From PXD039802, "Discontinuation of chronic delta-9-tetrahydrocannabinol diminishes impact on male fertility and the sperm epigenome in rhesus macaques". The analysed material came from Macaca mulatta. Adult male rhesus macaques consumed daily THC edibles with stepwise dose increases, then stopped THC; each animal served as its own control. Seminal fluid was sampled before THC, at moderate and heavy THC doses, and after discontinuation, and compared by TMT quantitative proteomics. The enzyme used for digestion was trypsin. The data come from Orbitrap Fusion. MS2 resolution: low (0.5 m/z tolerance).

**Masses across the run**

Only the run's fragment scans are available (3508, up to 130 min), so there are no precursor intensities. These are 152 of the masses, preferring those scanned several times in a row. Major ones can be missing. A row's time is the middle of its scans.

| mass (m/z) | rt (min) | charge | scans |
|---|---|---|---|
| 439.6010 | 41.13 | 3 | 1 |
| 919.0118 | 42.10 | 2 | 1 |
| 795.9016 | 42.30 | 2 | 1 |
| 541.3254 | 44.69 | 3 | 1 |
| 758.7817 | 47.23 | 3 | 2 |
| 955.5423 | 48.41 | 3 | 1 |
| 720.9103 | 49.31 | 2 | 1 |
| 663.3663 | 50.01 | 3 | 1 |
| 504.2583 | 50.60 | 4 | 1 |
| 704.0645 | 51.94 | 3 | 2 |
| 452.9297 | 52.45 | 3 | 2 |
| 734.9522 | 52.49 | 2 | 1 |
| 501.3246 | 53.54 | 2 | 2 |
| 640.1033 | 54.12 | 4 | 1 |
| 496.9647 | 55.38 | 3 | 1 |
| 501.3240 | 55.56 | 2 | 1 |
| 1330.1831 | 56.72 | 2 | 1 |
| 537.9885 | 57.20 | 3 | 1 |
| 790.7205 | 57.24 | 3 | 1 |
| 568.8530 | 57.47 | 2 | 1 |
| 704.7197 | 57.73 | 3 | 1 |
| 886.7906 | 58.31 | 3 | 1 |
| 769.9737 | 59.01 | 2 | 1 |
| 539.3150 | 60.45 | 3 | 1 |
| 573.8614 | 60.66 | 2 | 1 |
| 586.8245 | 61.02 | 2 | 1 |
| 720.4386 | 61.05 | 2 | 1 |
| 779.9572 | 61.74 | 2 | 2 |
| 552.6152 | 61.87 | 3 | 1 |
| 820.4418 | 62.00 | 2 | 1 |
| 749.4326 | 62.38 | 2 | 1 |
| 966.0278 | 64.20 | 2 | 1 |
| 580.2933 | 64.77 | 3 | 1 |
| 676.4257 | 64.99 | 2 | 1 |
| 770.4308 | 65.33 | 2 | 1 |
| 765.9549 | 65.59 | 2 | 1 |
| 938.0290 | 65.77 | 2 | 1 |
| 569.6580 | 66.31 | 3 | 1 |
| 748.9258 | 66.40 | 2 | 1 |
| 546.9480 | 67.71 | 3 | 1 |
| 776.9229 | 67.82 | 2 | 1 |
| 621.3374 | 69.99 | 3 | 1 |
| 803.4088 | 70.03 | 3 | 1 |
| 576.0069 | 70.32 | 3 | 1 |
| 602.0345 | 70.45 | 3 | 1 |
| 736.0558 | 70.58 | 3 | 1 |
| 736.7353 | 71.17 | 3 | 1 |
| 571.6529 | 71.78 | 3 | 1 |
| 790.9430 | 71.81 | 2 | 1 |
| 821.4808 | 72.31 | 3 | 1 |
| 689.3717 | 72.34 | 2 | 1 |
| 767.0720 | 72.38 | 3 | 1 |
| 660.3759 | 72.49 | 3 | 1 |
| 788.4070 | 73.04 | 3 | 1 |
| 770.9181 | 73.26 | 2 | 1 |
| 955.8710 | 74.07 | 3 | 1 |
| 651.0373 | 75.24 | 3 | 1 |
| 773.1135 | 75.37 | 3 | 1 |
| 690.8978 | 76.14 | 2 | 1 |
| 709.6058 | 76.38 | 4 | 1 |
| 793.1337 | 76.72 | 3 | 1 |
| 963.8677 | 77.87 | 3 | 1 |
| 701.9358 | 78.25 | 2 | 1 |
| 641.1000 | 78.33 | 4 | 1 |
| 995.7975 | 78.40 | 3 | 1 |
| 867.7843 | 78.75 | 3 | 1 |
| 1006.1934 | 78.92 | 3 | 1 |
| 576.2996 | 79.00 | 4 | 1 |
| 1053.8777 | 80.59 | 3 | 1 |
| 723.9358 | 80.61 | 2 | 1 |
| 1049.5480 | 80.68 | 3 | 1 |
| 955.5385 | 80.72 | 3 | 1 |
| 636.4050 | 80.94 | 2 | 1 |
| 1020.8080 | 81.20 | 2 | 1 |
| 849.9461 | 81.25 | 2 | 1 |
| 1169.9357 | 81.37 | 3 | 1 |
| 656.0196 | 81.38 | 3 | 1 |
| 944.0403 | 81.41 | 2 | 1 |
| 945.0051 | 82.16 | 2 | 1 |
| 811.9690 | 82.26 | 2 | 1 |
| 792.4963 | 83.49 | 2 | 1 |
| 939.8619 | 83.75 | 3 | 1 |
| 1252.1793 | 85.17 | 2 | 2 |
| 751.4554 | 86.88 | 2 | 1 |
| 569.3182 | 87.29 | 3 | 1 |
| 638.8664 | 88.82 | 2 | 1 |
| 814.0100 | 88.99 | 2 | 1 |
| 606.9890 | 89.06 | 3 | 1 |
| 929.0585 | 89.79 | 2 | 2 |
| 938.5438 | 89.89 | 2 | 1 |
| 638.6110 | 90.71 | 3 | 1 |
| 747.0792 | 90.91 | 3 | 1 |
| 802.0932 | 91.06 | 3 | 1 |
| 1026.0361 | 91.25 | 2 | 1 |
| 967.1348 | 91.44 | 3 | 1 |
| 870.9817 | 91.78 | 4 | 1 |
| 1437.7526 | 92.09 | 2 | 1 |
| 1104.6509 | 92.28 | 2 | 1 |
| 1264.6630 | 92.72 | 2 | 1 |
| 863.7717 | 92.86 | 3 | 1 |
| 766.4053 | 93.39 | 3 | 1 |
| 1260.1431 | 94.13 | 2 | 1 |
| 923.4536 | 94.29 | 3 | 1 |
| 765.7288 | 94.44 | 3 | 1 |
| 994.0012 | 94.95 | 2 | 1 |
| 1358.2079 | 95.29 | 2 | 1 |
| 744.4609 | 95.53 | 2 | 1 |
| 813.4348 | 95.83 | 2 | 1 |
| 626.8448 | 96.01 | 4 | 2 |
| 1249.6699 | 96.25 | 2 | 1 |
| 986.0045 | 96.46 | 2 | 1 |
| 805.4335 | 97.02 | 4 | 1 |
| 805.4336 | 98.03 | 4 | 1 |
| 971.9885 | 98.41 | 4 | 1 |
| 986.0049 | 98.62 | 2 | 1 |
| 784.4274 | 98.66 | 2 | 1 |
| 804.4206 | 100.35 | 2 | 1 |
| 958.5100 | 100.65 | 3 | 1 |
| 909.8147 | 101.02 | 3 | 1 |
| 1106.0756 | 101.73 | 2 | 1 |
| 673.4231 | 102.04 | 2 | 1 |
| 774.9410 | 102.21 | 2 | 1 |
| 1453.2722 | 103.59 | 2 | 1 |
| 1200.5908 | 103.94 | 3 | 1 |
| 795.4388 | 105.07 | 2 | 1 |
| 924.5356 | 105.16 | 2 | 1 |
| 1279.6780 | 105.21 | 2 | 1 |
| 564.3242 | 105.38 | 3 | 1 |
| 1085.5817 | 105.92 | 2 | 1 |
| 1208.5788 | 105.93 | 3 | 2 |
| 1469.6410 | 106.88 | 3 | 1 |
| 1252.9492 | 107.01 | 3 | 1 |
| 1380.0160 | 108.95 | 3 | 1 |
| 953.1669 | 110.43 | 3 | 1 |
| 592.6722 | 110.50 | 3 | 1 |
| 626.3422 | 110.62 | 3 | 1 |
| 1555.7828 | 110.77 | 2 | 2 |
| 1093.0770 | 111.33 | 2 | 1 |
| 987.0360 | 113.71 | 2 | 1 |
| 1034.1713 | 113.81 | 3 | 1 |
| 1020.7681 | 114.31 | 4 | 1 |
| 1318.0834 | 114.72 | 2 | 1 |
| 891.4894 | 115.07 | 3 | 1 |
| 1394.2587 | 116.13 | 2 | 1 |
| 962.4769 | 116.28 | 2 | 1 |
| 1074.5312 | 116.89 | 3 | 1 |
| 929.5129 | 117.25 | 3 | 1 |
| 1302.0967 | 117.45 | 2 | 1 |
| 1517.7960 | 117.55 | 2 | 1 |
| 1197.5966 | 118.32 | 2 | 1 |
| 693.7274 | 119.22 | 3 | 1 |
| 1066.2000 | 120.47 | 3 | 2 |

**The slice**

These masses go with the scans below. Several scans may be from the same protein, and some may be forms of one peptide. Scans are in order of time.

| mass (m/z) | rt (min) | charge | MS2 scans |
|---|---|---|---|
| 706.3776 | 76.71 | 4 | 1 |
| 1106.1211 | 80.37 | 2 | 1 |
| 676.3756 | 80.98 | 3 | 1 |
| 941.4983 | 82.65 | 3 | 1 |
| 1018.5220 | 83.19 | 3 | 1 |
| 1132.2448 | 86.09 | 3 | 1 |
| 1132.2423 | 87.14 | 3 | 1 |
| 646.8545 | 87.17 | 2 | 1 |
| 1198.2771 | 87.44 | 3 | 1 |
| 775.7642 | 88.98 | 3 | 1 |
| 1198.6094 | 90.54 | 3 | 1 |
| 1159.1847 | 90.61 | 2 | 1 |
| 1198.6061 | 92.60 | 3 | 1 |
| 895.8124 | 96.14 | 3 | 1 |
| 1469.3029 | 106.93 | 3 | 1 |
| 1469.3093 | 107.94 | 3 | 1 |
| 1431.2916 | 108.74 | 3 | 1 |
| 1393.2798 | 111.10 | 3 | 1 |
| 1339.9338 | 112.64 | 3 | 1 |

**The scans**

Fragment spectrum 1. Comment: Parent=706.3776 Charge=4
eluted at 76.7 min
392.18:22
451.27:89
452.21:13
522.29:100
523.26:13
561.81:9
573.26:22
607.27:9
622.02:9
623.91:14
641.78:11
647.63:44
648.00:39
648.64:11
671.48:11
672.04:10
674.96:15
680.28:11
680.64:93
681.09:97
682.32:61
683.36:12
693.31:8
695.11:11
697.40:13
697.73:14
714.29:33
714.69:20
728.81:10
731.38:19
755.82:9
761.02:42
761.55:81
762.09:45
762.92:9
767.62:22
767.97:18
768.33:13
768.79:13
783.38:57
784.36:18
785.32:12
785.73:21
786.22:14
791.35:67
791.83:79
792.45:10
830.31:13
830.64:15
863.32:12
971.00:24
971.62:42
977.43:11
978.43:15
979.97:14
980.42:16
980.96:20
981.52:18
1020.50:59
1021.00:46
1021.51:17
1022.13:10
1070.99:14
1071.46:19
Fragment ions:
451.27: y1
452.21: y1 iso1
522.29: y2
523.26: y2 iso1
607.27: b8^2
671.48: b9^2
728.81: b10^2
783.38: y4
971.00: b15^2
1020.50: b16^2
1070.99: b17^2
Peptide call: [+304.2071]-HISC[+57.0215]NALLQDNIADAVTC[+57.0215]AK[+304.2071] [0.90]
From: Lysozyme C (LYZ, P30201)

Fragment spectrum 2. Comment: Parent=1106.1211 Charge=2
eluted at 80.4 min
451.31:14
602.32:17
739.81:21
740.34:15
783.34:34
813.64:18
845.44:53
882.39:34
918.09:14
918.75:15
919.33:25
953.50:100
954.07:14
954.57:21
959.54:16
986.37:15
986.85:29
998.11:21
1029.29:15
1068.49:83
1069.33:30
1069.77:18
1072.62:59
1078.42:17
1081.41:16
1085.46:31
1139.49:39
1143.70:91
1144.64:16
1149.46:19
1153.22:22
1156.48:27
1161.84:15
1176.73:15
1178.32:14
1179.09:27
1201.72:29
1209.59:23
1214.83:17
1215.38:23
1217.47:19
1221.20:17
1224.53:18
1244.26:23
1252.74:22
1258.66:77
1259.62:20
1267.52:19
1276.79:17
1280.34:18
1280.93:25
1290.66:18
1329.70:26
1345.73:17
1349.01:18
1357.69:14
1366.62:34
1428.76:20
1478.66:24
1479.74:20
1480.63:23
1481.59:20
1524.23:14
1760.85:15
Fragment ions:
451.31: y1
602.32: b3
783.34: y4
845.44: b5
882.39: y5
953.50: y6
959.54: b6
1068.49: y7
1069.33: y7 iso1
1072.62: b7
1139.49: y8
1143.70: b8
1144.64: b8 iso1
1252.74: y9
1258.66: b9
1259.62: b9 iso1
1329.70: b10
1366.62: y10
1428.76: b11
1760.85: b14
Peptide call: [+304.2071]-ALLQDNIADAVTC[+57.0215]AK[+304.2071] [0.99]
From: Lysozyme C (LYZ, P30201)

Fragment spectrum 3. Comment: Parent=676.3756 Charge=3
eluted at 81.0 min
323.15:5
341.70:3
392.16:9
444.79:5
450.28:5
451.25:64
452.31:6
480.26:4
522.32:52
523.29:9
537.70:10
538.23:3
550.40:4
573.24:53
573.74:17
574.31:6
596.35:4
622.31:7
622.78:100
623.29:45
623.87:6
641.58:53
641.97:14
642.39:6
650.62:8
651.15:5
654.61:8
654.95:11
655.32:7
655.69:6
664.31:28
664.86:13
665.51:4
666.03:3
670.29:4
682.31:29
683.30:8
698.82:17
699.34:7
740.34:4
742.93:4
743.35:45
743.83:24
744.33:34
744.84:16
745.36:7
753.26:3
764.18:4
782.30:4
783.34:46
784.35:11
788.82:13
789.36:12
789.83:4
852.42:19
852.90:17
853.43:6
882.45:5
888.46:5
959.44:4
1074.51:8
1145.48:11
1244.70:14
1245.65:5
Relative to scan 2, this peptide measures about 184.12 Da lighter. Recurring here: that scan's y1, y4 and y5. Moved by the same mass: scan 2's b7 to 888.46 (b5 here), b8 to 959.44 (b6 here), b9 to 1074.51 (b7 here), b10 to 1145.48 (b8 here), b11 to 1244.70 (b9 here).
Fragment ions:
341.70: y3^2
392.16: y4^2
451.25: y1
452.31: y1 iso1
480.26: b6^2
522.32: y2
523.29: y2 iso1
537.70: b7^2
573.24: b8^2
622.78: b9^2
664.31: y3-H2O or b10-H2O^2
682.31: y3
683.30: y3 iso1
753.26: b11^2
783.34: y4
784.35: y4 iso1
788.82: b12^2
882.45: y5
888.46: b5
959.44: b6
1074.51: b7
1145.48: b8
1244.70: b9
1245.65: b9 iso1
Peptide call: [+304.2071]-LQDNIADAVTC[+57.0215]AK[+304.2071] [0.99]
From: Lysozyme C (LYZ, P30201)

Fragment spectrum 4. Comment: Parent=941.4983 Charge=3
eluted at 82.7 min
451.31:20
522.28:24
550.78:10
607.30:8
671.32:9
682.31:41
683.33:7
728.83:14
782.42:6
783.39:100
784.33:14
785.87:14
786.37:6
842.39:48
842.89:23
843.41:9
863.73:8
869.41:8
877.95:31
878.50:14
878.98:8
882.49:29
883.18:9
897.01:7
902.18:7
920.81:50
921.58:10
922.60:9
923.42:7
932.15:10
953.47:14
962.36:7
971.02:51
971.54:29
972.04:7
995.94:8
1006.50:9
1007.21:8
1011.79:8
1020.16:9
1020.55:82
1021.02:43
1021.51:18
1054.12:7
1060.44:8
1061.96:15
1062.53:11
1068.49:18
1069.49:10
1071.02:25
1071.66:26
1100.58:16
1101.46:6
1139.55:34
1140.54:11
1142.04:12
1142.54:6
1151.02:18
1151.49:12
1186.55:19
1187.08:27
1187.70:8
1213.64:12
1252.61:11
The same neutral mass as scan 1, at another charge, but 6 min later. Shared peaks include scan 1's b9^2, b10^2, b15^2, b16^2, b17^2, y1, y2 and y4.
Fragment ions:
451.31: y1
522.28: y2
550.78: b7^2
607.30: b8^2
671.32: b9^2
682.31: y3
683.33: y3 iso1
728.83: b10^2
783.39: y4
785.87: b11^2
842.39: b12^2
877.95: b13^2
882.49: y5
953.47: y6
971.02: b15^2
1020.55: b16^2
1061.96: b17-H2O^2
1068.49: y7
1069.49: y7 iso1
1071.02: b17^2
1100.58: b7
1101.46: b7 iso1
1139.55: y8
1140.54: y8 iso1
1142.04: b18-H2O^2
1151.02: b18^2
1187.08: b19^2
1213.64: b8
1252.61: y9
Peptide call: [+304.2071]-HISC[+57.0215]NALLQDNIADAVTC[+57.0215]AK[+304.2071] [0.99]
From: Lysozyme C (LYZ, P30201)

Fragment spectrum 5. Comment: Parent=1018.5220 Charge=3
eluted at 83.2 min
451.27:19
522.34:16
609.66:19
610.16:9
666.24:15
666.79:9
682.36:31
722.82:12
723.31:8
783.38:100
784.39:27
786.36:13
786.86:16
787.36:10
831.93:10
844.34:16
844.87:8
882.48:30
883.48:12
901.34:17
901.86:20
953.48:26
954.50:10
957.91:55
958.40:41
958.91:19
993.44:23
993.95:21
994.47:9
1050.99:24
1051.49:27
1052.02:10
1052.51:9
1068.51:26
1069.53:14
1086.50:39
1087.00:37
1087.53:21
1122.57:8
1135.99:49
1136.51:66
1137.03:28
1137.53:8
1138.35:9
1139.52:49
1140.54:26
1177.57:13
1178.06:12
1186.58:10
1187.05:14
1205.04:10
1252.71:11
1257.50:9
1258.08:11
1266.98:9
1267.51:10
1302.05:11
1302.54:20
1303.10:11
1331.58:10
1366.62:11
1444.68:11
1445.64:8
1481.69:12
Compared with scan 1, this peptide measures about 231.06 Da heavier. Recurring here: scan 1's y1, y2 and y4. Moved by the same mass, divided by the ion's charge: scan 1's b8^2 to 722.82 (b10^2 here), b9^2 to 786.86 (b11^2 here), b10^2 to 844.34 (b12^2 here), b15^2 to 1086.50 (b17^2 here), b16^2 to 1136.51 (b18^2 here).
Fragment ions:
451.27: y1
522.34: y2
609.66: b8^2
666.24: b9^2
682.36: y3
722.82: b10^2
783.38: y4
784.39: y4 iso1
786.36: b4
786.86: b11^2
844.34: b12^2
882.48: y5
883.48: y5 iso1
901.86: b13^2
953.48: y6
954.50: y6 iso1
957.91: b14^2
993.44: b15^2
1050.99: b16^2
1068.51: y7
1069.53: y7 iso1
1086.50: b17^2
1122.57: y8-NH3
1136.51: b18^2
1139.52: y8
1140.54: y8 iso1
1177.57: b19-H2O^2
1187.05: b19^2
1252.71: y9
1302.54: b21^2
1331.58: b9
1366.62: y10
1444.68: b10
1445.64: b10 iso1
1481.69: y11
Peptide call: [+304.2071]-AC[+57.0215]HISC[+57.0215]NALLQDNIADAVTC[+57.0215]AK[+304.2071] [0.99]
From: Lysozyme C (LYZ, P30201)

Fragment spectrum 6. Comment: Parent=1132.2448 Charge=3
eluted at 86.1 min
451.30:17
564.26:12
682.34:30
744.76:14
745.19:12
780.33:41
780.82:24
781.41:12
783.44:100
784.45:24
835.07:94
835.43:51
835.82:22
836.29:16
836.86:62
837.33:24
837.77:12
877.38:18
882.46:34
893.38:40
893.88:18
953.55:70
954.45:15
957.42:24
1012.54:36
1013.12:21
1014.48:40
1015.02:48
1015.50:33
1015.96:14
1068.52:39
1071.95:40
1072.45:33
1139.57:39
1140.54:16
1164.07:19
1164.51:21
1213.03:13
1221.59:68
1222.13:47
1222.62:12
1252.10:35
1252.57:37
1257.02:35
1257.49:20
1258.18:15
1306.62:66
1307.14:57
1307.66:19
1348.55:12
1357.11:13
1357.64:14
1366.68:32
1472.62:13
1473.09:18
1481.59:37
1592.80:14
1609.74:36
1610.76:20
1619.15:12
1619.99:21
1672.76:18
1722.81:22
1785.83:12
Relative to scan 5, the neutral mass is about 341.17 Da heavier. Shared peaks include that scan's y3, y4, y5, y6, y7, y8, y9 and y10. Shifted by that mass, divided by the ion's charge: scan 5's b8^2 to 780.33 (b12^2 here), b9 to 1672.76 (b13 here), b9^2 to 836.86 (b13^2 here), b10 to 1785.83 (b14 here), b10^2 to 893.38 (b14^2 here).
Fragment ions:
451.30: y1
564.26: b8^2
682.34: y3
744.76: b11^2
780.33: b12^2
783.44: y4
784.45: y4 iso1
836.86: b13^2
877.38: b6
882.46: y5
893.38: b14^2
953.55: y6
954.45: y6 iso1
957.42: b15^2
1014.48: b7
1015.02: b16^2
1068.52: y7
1071.95: b17^2
1139.57: y8
1140.54: y8 iso1
1164.51: b19^2
1213.03: b20-NH3^2 or b20-H2O^2
1221.59: b20^2
1252.57: y9
1257.02: b21^2
1306.62: b22^2
1357.11: b23^2
1366.68: y10
1472.62: b25^2
1481.59: y24^2 or y11
1592.80: y12-NH3
1609.74: y12
1610.76: y12 iso1
1672.76: b13
1722.81: y13
1785.83: b14
Peptide call: [+304.2071]-GAVNAC[+57.0215]HISC[+57.0215]NALLQDNIADAVTC[+57.0215]AK[+304.2071] [0.99]
From: Lysozyme C (LYZ, P30201)

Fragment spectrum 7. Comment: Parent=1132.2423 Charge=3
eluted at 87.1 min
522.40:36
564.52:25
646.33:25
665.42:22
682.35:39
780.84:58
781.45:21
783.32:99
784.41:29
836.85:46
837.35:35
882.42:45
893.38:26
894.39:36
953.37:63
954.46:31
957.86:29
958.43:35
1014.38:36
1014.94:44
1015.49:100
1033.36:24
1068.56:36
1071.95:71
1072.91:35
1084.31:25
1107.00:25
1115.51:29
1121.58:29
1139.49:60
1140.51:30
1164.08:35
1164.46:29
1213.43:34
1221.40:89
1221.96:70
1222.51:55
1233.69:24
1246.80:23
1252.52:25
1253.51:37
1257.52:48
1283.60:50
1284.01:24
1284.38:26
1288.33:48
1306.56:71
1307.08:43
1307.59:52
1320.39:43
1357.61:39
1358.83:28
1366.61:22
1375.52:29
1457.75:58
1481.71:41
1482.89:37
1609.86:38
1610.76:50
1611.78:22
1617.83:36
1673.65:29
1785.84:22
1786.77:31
Same precursor as scan 6. Shared peaks include that scan's y4, y5, y6, y7, y8, y9, y10 and y12.
Fragment ions:
522.40: y2
564.52: b8^2
646.33: b4
665.42: y3-NH3
682.35: y3
783.32: y4
784.41: y4 iso1
836.85: b13^2
882.42: y5
893.38: b14^2
953.37: y6
954.46: y6 iso1
957.86: b15^2
1014.38: b7
1015.49: b16^2
1068.56: y7
1071.95: b17^2
1121.58: y8-H2O
1139.49: y8
1140.51: y8 iso1
1164.08: b19^2
1221.40: b20^2
1252.52: y9
1257.52: b21^2
1306.56: b22^2
1357.61: b23^2 or b10-NH3
1366.61: y10
1375.52: y22^2
1481.71: y11
1482.89: y11 iso1
1609.86: y12
1785.84: b14
Peptide call: [+304.2071]-GAVNAC[+57.0215]HISC[+57.0215]NALLQDNIADAVTC[+57.0215]AK[+304.2071] [0.99]
From: Lysozyme C (LYZ, P30201)

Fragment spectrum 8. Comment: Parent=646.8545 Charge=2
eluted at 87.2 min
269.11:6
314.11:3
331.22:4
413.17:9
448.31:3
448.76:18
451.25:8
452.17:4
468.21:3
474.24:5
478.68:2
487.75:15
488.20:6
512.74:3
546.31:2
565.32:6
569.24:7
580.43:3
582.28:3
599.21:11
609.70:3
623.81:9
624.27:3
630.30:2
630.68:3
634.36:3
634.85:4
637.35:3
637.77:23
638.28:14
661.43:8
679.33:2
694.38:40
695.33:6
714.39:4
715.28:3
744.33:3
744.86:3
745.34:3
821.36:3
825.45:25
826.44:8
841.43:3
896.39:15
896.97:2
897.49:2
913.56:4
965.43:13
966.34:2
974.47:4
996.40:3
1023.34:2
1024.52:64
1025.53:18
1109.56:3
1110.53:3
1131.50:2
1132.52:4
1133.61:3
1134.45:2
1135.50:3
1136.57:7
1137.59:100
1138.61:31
Fragment ions:
269.11: y2
451.25: y4-NH3
468.21: y4
565.32: b2
582.28: y5-NH3
599.21: y5
637.77: precursor-H2O^2
694.38: b3
695.33: b3 iso1
825.45: b4
826.44: b4 iso1
841.43: y7
896.39: b5
1024.52: b6
1025.53: b6 iso1
1109.56: a7
1137.59: b7
1138.61: b7 iso1
Peptide call: [+304.2071]-FLEMAQLH [0.99]
From: Carnosine dipeptidase 1 (CNDP1, A0A1D5RC16)

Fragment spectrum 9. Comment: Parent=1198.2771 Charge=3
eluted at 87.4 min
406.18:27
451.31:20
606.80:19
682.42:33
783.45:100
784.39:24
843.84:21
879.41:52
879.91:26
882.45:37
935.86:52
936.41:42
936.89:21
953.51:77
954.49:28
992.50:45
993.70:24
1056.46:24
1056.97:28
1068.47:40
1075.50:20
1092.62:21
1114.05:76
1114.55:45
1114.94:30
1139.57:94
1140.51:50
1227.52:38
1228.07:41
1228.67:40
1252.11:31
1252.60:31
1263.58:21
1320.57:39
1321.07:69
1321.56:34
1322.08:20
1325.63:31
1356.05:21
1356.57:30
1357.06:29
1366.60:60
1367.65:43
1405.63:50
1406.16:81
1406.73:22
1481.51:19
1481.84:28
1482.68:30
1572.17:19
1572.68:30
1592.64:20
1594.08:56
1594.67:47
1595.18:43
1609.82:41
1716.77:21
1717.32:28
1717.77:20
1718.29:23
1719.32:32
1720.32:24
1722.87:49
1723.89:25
Relative to scan 6, this peptide measures about 198.10 Da heavier. Recurring here: scan 6's y5, y6, y7, y8, y9, y10, y12 and y13. Moved by the same mass, divided by the ion's charge: scan 6's b6 to 1075.50 (b8 here), b11^2 to 843.84 (b13^2 here), b12^2 to 879.41 (b14^2 here), b13^2 to 935.86 (b15^2 here), b14^2 to 992.50 (b16^2 here).
Fragment ions:
406.18: b1
451.31: y1
606.80: b9^2
682.42: y3
783.45: y4
784.39: y4 iso1
843.84: b13^2
879.41: b14^2
882.45: y5
935.86: b15^2
953.51: y6
954.49: y6 iso1
992.50: b16^2
1056.97: b17^2
1068.47: y7
1075.50: b8
1114.05: b18^2
1139.57: y8
1140.51: y8 iso1
1228.07: b20^2
1252.60: y9
1263.58: b21^2
1321.07: b22^2
1325.63: b10
1356.57: b23^2
1366.60: y10
1367.65: y10 iso1
1406.16: b24^2
1481.51: y24^2
1572.17: b27^2
1572.68: b12
1594.08: y27^2
1609.82: y12
1722.87: y13
1723.89: y13 iso1
Peptide call: [+304.2071]-TPGAVNAC[+57.0215]HISC[+57.0215]NALLQDNIADAVTC[+57.0215]AK[+304.2071] [0.99]
From: Lysozyme C (LYZ, P30201)

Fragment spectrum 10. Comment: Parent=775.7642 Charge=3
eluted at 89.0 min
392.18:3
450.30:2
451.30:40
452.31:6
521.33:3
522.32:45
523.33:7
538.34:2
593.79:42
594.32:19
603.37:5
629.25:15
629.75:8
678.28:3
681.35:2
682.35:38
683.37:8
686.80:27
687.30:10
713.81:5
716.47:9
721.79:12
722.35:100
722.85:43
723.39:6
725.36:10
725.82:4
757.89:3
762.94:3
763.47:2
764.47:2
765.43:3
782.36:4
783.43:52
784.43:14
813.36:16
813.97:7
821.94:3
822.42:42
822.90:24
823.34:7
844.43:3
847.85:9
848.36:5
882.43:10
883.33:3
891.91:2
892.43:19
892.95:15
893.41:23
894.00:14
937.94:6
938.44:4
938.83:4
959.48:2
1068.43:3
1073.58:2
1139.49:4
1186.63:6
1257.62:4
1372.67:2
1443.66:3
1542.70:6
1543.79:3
Relative to scan 2, this peptide measures about 114.04 Da heavier. Shared peaks include that scan's y1, y4, y5, y7 and y8. Moved by the same mass: scan 2's b3 to 716.47 (b4 here), b5 to 959.48 (b6 here), b6 to 1073.58 (b7 here), b7 to 1186.63 (b8 here), b8 to 1257.62 (b9 here).
Fragment ions:
392.18: y4^2
451.30: y1
452.31: y1 iso1
522.32: y2
523.33: y2 iso1
593.79: b8^2
603.37: b3
629.25: b9^2
682.35: y3
683.37: y3 iso1
686.80: b10^2
716.47: b4
722.35: b11^2
762.94: b12-H2O^2
765.43: y4-H2O
783.43: y4
784.43: y4 iso1
813.36: b13-H2O^2
822.42: b13^2
844.43: b5
882.43: y5
883.33: y5 iso1
893.41: b14-H2O^2
937.94: b15^2
959.48: b6
1068.43: y7
1073.58: b7
1139.49: y8
1186.63: b8
1257.62: b9
1372.67: b10
1443.66: b11
1542.70: b12
1543.79: b12 iso1
Peptide call: [+304.2071]-NALLQDNIADAVTC[+57.0215]AK[+304.2071] [0.99]
From: Lysozyme C (LYZ, P30201)

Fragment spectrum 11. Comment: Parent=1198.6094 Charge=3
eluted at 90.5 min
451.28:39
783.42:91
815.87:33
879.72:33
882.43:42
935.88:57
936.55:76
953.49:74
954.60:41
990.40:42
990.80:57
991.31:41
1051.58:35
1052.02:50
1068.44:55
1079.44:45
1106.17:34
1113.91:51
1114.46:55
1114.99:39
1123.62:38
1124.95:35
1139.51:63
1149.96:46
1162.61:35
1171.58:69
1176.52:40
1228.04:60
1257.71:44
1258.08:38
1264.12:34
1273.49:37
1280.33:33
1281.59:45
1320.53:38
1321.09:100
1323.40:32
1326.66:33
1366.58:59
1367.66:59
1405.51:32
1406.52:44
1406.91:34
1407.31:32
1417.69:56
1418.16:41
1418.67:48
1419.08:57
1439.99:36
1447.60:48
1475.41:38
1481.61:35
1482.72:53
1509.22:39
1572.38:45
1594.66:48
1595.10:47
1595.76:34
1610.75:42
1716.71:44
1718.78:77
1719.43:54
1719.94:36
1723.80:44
Fragment ions:
451.28: y1
783.42: y4
879.72: b14^2
882.43: y5
936.55: b15^2
953.49: y6
954.60: y6 iso1
1068.44: y7
1114.46: b18^2
1139.51: y8
1171.58: b19^2
1228.04: b20^2
1321.09: b22^2
1326.66: b10
1366.58: y10
1367.66: y10 iso1
1406.52: b24^2
1481.61: y11
1482.72: y24^2
1572.38: b27^2
1594.66: y27^2
Peptide call: [+304.2071]-TPGAVN[+0.9840]AC[+57.0215]HISC[+57.0215]NALLQDNIADAVTC[+57.0215]AK[+304.2071] [0.45]; else [+304.2071]-TPGAVNAC[+57.0215]HISC[+57.0215]NALLQDN[+0.9840]IADAVTC[+57.0215]AK[+304.2071] [0.25]; else [+304.2071]-TPGAVNAC[+57.0215]HISC[+57.0215]NALLQ[+0.9840]DNIADAVTC[+57.0215]AK[+304.2071] [0.10]; else [+304.2071]-TPGAVNAC[+57.0215]HISC[+57.0215]N[+0.9840]ALLQDNIADAVTC[+57.0215]AK[+304.2071] [0.05]
Positional isomers that this scan does not fully resolve.
From: Lysozyme C (LYZ, P30201)

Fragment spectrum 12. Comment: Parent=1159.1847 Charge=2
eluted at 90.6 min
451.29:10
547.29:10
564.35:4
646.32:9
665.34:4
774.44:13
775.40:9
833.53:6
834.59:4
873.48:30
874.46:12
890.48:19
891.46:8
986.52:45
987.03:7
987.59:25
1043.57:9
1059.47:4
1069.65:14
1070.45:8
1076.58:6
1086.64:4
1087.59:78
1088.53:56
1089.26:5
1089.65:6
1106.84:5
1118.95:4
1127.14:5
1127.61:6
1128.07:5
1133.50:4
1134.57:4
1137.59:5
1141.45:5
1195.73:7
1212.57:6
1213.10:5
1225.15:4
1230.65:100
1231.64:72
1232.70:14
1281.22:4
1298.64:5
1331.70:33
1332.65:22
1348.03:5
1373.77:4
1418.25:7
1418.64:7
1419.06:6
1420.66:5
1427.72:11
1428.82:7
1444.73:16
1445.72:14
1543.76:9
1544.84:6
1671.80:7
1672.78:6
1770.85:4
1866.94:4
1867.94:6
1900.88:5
Fragment ions:
451.29: y1
547.29: b2
564.35: y2
646.32: b3
665.34: y3
774.44: b4
833.53: y5
873.48: b5
874.46: b5 iso1
890.48: y6
891.46: y6 iso1
986.52: b6
1069.65: b7-H2O
1076.58: y8
1087.59: b7
1088.53: b7 iso1
1133.50: y9
1134.57: y9 iso1
1212.57: y10-H2O
1230.65: y10
1231.64: y10 iso1
1298.64: b10
1331.70: y11
1332.65: y11 iso1
1427.72: b11
1428.82: b11 iso1
1444.73: y12
1445.72: y12 iso1
1543.76: y13
1544.84: y13 iso1
1671.80: y14
1672.78: y14 iso1
1770.85: y15
1866.94: b16
Peptide call: [+304.2071]-LEVQVLTPGGEGPATIK[+304.2071] [0.99]
From: Anosmin-1 (ANOS1, F7E9U7)

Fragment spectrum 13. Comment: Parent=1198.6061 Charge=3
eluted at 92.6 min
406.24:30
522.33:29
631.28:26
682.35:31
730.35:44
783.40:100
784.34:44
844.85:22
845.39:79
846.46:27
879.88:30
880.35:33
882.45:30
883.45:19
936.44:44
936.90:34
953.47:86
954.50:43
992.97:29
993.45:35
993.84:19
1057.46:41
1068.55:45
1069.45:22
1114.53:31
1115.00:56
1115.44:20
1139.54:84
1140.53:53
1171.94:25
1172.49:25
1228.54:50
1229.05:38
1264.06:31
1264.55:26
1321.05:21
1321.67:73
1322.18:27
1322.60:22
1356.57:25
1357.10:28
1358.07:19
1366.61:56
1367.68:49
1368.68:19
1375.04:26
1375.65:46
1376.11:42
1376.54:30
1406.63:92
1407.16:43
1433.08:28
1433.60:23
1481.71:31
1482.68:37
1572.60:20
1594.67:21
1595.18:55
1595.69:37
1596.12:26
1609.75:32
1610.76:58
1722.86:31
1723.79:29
Relative to scan 9, this peptide measures about 0.99 Da heavier. Shared peaks include scan 9's y4, y5, y6, y7, y8, y10, y12 and y13.
Fragment ions:
406.24: b1
522.33: y2
631.28: b4
682.35: y3
730.35: b5
783.40: y4
784.34: y4 iso1
844.85: b13^2
845.39: b6
846.46: b6 iso1
880.35: b14^2
882.45: y5
883.45: y5 iso1
936.44: b15^2
953.47: y6
954.50: y6 iso1
993.45: b16^2
1057.46: b17^2
1068.55: y7
1069.45: y7 iso1
1115.00: b18^2
1139.54: y8
1140.53: y8 iso1
1171.94: b19^2
1228.54: b20^2
1264.06: b21^2
1321.05: b22^2
1357.10: b23^2
1366.61: y10
1367.68: y10 iso1
1375.65: y22^2
1406.63: b24^2
1433.08: y23^2
1481.71: y11
1482.68: y24^2
1572.60: b27^2
1595.18: y27^2
1609.75: y12
1722.86: y13
1723.79: y13 iso1
Peptide call: [+304.2071]-TPGAVN[+0.9840]AC[+57.0215]HISC[+57.0215]NALLQDNIADAVTC[+57.0215]AK[+304.2071] [0.85]; else [+304.2071]-TPGAVNAC[+57.0215]HISC[+57.0215]N[+0.9840]ALLQDNIADAVTC[+57.0215]AK[+304.2071] [0.10]
Positional isomers that this scan does not fully resolve.
From: Lysozyme C (LYZ, P30201)

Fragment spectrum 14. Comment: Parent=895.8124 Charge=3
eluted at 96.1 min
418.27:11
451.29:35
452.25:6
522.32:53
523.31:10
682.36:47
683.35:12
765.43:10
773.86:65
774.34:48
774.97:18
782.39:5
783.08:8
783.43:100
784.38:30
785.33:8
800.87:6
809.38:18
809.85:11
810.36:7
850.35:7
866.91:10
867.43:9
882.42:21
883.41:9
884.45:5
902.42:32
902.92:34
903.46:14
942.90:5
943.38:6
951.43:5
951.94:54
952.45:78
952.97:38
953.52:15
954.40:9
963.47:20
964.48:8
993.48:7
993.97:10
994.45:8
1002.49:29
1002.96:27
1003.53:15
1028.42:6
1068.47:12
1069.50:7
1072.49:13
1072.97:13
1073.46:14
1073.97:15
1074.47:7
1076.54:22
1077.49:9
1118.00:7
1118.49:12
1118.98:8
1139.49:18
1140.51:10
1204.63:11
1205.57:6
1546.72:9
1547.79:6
Relative to scan 4, the neutral mass is about 137.06 Da lighter. Recurring here: that scan's y1, y2, y3, y4, y5, y6, y7 and y8. Moved by the same mass, divided by the ion's charge: scan 4's b7 to 963.47 (b6 here), b8 to 1076.54 (b7 here), b12^2 to 773.86 (b11^2 here), b13^2 to 809.38 (b12^2 here), b15^2 to 902.92 (b14^2 here).
Fragment ions:
418.27: b1
451.29: y1
452.25: y1 iso1
522.32: y2
523.31: y2 iso1
682.36: y3
683.35: y3 iso1
773.86: b11^2
783.43: y4
784.38: y4 iso1
809.38: b12^2
850.35: b5
866.91: b13^2
882.42: y5
883.41: y5 iso1
902.92: b14^2
942.90: b15-H2O^2
952.45: b15^2
953.52: y6
954.40: y6 iso1
963.47: b6
964.48: b6 iso1
993.48: b16-H2O^2
1068.47: y7
1069.50: y7 iso1
1073.46: b17-H2O^2
1076.54: b7
1077.49: b7 iso1
1118.49: b18^2
1139.49: y8
1140.51: y8 iso1
1204.63: b8
1205.57: b8 iso1
1546.72: b11
1547.79: b11 iso1
Peptide call: [+304.2071]-ISC[+57.0215]NALLQDNIADAVTC[+57.0215]AK[+304.2071] [0.99]
From: Lysozyme C (LYZ, P30201)

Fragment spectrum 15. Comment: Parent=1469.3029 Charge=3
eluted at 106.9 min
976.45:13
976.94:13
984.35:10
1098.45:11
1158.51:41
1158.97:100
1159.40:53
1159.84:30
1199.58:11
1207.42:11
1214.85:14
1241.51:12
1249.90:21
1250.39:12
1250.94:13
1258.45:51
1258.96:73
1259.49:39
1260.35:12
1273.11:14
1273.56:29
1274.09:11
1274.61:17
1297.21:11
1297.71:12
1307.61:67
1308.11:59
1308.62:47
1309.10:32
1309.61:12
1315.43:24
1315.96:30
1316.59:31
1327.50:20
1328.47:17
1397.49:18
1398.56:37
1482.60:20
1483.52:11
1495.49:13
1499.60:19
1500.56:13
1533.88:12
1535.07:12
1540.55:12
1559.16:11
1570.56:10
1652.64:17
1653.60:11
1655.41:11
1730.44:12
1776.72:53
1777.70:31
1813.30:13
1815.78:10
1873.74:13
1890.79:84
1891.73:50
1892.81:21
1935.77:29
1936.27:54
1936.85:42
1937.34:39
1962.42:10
Fragment ions:
984.35: b5
1098.45: b6
1199.58: b7
1207.42: y9
1258.96: y21^2
1315.96: y22^2
1327.50: b8
1328.47: b8 iso1
1398.56: b9
1482.60: y11
1483.52: y11 iso1
1499.60: b10
1500.56: b10 iso1
1540.55: y26^2
1652.64: y13
1653.60: y13 iso1
1776.72: b12
1777.70: b12 iso1
1815.78: y14
1873.74: b13-NH3
1890.79: b13
1891.73: b13 iso1
Peptide call: [+304.2071]-WESNYNTQATNYNPGDQSTDYGIFQINSHYWC[+57.0215]NN [0.90]
From: Lysozyme C (LYZ, P30201)

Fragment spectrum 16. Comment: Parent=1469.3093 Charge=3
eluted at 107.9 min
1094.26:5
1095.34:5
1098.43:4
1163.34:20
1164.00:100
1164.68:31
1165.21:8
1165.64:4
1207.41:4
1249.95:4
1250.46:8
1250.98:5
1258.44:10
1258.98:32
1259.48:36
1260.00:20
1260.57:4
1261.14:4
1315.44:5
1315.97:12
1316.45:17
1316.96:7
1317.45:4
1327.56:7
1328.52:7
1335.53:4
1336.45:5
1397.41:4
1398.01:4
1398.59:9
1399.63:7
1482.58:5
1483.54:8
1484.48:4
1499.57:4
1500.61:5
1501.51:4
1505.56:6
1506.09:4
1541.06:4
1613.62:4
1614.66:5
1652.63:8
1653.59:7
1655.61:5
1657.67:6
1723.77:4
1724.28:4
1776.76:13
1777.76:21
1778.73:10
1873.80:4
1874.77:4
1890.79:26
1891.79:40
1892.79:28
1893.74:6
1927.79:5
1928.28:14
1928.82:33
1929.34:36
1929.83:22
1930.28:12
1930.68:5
The same precursor as scan 15. The peaks in common include scan 15's b9, b10, b12, b13, y9, y13, y21^2 and y22^2.
Fragment ions:
1094.26: y8
1098.43: b6
1207.41: y9
1258.98: y21^2
1315.97: y22^2
1327.56: b8
1335.53: y10
1398.59: b9
1399.63: b9 iso1
1499.57: b10
1613.62: b11
1652.63: y13
1653.59: y13 iso1
1776.76: b12
1873.80: b13-NH3
1874.77: b13-NH3 iso1
1890.79: b13
Peptide call: [+304.2071]-WESNYNTQATNYNPGDQSTDYGIFQINSHYWC[+57.0215]NN [0.90]
From: Lysozyme C (LYZ, P30201)

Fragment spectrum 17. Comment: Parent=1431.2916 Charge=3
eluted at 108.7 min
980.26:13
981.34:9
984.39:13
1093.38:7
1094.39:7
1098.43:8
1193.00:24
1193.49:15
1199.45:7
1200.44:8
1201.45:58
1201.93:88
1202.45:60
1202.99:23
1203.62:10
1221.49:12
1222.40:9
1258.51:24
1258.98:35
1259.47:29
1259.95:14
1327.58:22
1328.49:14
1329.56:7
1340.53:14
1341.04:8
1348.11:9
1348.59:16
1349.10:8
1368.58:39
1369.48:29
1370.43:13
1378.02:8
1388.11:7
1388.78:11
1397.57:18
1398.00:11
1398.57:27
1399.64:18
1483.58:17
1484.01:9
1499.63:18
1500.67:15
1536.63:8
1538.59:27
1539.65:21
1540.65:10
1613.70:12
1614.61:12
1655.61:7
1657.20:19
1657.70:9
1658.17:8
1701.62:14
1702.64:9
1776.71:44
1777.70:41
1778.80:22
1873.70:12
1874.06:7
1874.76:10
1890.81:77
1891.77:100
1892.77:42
Relative to scan 15, this peptide measures about 114.03 Da lighter. The peaks in common include that scan's b5, b6, b7, b8, b9, b10, b12 and b13. Moved by the same mass, divided by the ion's charge: that scan's y9 to 1093.38 (y8 here), y11 to 1368.58 (y10 here), y13 to 1538.59 (y12 here), y14 to 1701.62 (y13 here), y21^2 to 1201.93 (y20^2 here).
Fragment ions:
980.26: y7
981.34: y7 iso1
984.39: b5
1093.38: y8
1098.43: b6
1199.45: b7
1201.93: y20^2
1221.49: y9
1222.40: y9 iso1
1258.98: y21^2
1327.58: b8
1328.49: b8 iso1
1340.53: y22^2
1368.58: y10
1369.48: y10 iso1
1378.02: b21^2
1388.11: y23-H2O^2
1398.57: b9
1399.64: b9 iso1
1483.58: y25^2
1499.63: b10
1500.67: b10 iso1
1536.63: b24^2
1538.59: y12
1539.65: y12 iso1
1613.70: b11
1614.61: b11 iso1
1657.20: b26^2
1701.62: y13
1702.64: y13 iso1
1776.71: b12
1777.70: b12 iso1
1890.81: b13
1891.77: b13 iso1
Peptide call: [+304.2071]-WESNYNTQATNYNPGDQSTDYGIFQINSHYWC[+57.0215]N [0.90]
From: Lysozyme C (LYZ, P30201)

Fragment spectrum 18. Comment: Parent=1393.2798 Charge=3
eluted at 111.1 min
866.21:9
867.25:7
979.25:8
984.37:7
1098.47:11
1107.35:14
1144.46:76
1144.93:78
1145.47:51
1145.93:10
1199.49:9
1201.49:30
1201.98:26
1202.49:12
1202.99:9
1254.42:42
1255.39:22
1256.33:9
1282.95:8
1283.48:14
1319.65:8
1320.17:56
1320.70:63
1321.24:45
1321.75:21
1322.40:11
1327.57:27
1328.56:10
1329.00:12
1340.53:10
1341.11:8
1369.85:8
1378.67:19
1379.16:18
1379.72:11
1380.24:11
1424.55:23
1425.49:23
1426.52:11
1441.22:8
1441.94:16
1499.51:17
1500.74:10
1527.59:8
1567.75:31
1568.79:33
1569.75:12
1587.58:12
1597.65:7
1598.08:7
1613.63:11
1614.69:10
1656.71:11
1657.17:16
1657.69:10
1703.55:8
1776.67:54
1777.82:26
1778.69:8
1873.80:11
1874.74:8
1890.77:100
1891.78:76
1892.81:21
Relative to scan 17, the neutral mass is about 114.04 Da lighter. Shared peaks include that scan's b5, b6, b7, b8, b10, b11, b12 and b26^2. Moved by the same mass: that scan's y7 to 866.21 (y6 here), y8 to 979.25 (y7 here), y9 to 1107.35 (y8 here), y10 to 1254.42 (y9 here), y12 to 1424.55 (y11 here).
Fragment ions:
866.21: y6
979.25: y7
984.37: b5
1098.47: b6
1107.35: y8
1144.46: y19^2 or b17^2
1199.49: b7
1201.49: y20^2
1254.42: y9
1255.39: y9 iso1
1283.48: y21^2
1327.57: b8
1328.56: b8 iso1
1340.53: y22^2
1424.55: y11
1499.51: b10
1587.58: y12
1597.65: y27^2
1613.63: b11
1614.69: b11 iso1
1657.17: b26^2
1776.67: b12
1777.82: b12 iso1
1873.80: b13-NH3 or y15-NH3
1890.77: y15 or b13
Peptide call: [+304.2071]-WESNYNTQATNYNPGDQSTDYGIFQINSHYWC[+57.0215] [0.90]
From: Lysozyme C (LYZ, P30201)

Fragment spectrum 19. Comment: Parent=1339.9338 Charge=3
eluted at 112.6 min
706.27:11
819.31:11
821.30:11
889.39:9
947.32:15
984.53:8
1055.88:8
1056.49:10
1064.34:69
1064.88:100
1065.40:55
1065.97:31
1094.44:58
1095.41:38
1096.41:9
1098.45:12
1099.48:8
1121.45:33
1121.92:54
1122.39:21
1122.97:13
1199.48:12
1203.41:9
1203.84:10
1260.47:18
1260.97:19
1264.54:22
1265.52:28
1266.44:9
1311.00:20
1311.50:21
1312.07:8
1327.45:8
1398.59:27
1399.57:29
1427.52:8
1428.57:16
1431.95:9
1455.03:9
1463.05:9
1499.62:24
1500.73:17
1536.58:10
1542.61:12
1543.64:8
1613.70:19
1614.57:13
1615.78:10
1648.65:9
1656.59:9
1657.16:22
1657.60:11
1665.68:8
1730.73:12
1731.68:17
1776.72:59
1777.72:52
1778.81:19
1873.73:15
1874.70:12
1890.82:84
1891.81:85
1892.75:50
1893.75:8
Relative to scan 18, the neutral mass is about 160.04 Da lighter. Shared peaks include scan 18's b5, b6, b7, b8, b10, b11, b12 and b26^2. Shifted by that mass: scan 18's y6 to 706.27 (y5 here), y7 to 819.31 (y6 here), y8 to 947.32 (y7 here), y9 to 1094.44 (y8 here), y11 to 1264.54 (y10 here).
Fragment ions:
706.27: y5
819.31: y6
821.30: b4
947.32: y7
984.53: b5
1064.88: y18^2
1094.44: y8
1095.41: y8 iso1
1098.45: b6
1099.48: b6 iso1
1121.92: y19^2
1199.48: b7
1203.41: y20^2
1260.47: y21^2
1264.54: y10
1311.00: y22^2
1327.45: b8
1398.59: b9
1399.57: b9 iso1
1427.52: y11
1463.05: b23^2
1499.62: b10
1500.73: b10 iso1
1536.58: b24^2
1542.61: y12
1543.64: y12 iso1
1613.70: b11
1614.57: b11 iso1
1657.16: b26^2
1730.73: y14
1776.72: b12
1777.72: b12 iso1
1873.73: b13-NH3
1874.70: b13-NH3 iso1
1890.82: b13
1891.81: b13 iso1
Peptide call: [+304.2071]-WESNYNTQATNYNPGDQSTDYGIFQINSHYW [0.99]
From: Lysozyme C (LYZ, P30201)

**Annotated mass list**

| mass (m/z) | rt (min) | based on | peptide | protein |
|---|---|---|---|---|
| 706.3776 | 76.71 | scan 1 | [+304.2071]-HISC[+57.0215]NALLQDNIADAVTC[+57.0215]AK[+304.2071] | LYZ |
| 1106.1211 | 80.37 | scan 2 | [+304.2071]-ALLQDNIADAVTC[+57.0215]AK[+304.2071] | LYZ |
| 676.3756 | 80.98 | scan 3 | [+304.2071]-LQDNIADAVTC[+57.0215]AK[+304.2071] | LYZ |
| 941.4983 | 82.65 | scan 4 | [+304.2071]-HISC[+57.0215]NALLQDNIADAVTC[+57.0215]AK[+304.2071] | LYZ |
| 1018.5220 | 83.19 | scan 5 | [+304.2071]-AC[+57.0215]HISC[+57.0215]NALLQDNIADAVTC[+57.0215]AK[+304.2071] | LYZ |
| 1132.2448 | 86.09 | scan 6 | [+304.2071]-GAVNAC[+57.0215]HISC[+57.0215]NALLQDNIADAVTC[+57.0215]AK[+304.2071] | LYZ |
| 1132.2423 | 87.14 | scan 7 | [+304.2071]-GAVNAC[+57.0215]HISC[+57.0215]NALLQDNIADAVTC[+57.0215]AK[+304.2071] | LYZ |
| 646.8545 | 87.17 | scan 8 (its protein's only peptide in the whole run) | [+304.2071]-FLEMAQLH | CNDP1 (rests on one peptide) |
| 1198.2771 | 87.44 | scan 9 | [+304.2071]-TPGAVNAC[+57.0215]HISC[+57.0215]NALLQDNIADAVTC[+57.0215]AK[+304.2071] | LYZ |
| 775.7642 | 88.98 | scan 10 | [+304.2071]-NALLQDNIADAVTC[+57.0215]AK[+304.2071] | LYZ |
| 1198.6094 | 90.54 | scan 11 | [+304.2071]-TPGAVN[+0.9840]AC[+57.0215]HISC[+57.0215]NALLQDNIADAVTC[+57.0215]AK[+304.2071] (site uncertain) | LYZ |
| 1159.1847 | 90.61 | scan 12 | [+304.2071]-LEVQVLTPGGEGPATIK[+304.2071] | ANOS1 |
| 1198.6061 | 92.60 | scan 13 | [+304.2071]-TPGAVN[+0.9840]AC[+57.0215]HISC[+57.0215]NALLQDNIADAVTC[+57.0215]AK[+304.2071] (site uncertain) | LYZ |
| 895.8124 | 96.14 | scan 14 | [+304.2071]-ISC[+57.0215]NALLQDNIADAVTC[+57.0215]AK[+304.2071] | LYZ |
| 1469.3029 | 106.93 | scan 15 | [+304.2071]-WESNYNTQATNYNPGDQSTDYGIFQINSHYWC[+57.0215]NN | LYZ |
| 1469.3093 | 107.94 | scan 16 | [+304.2071]-WESNYNTQATNYNPGDQSTDYGIFQINSHYWC[+57.0215]NN | LYZ |
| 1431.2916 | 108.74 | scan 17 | [+304.2071]-WESNYNTQATNYNPGDQSTDYGIFQINSHYWC[+57.0215]N | LYZ |
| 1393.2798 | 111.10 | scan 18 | [+304.2071]-WESNYNTQATNYNPGDQSTDYGIFQINSHYWC[+57.0215] | LYZ |
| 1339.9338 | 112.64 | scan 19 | [+304.2071]-WESNYNTQATNYNPGDQSTDYGIFQINSHYW | LYZ |

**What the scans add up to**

- Scans 1, 2, 3, 4, 5, 6, 7, 9, 10, 11, 13, 14, 15, 16, 17, 18 and 19: 12 peptides of Lysozyme C (LYZ, P30201). These scans cover residues 52-85 and 88-115 of its 148 residues.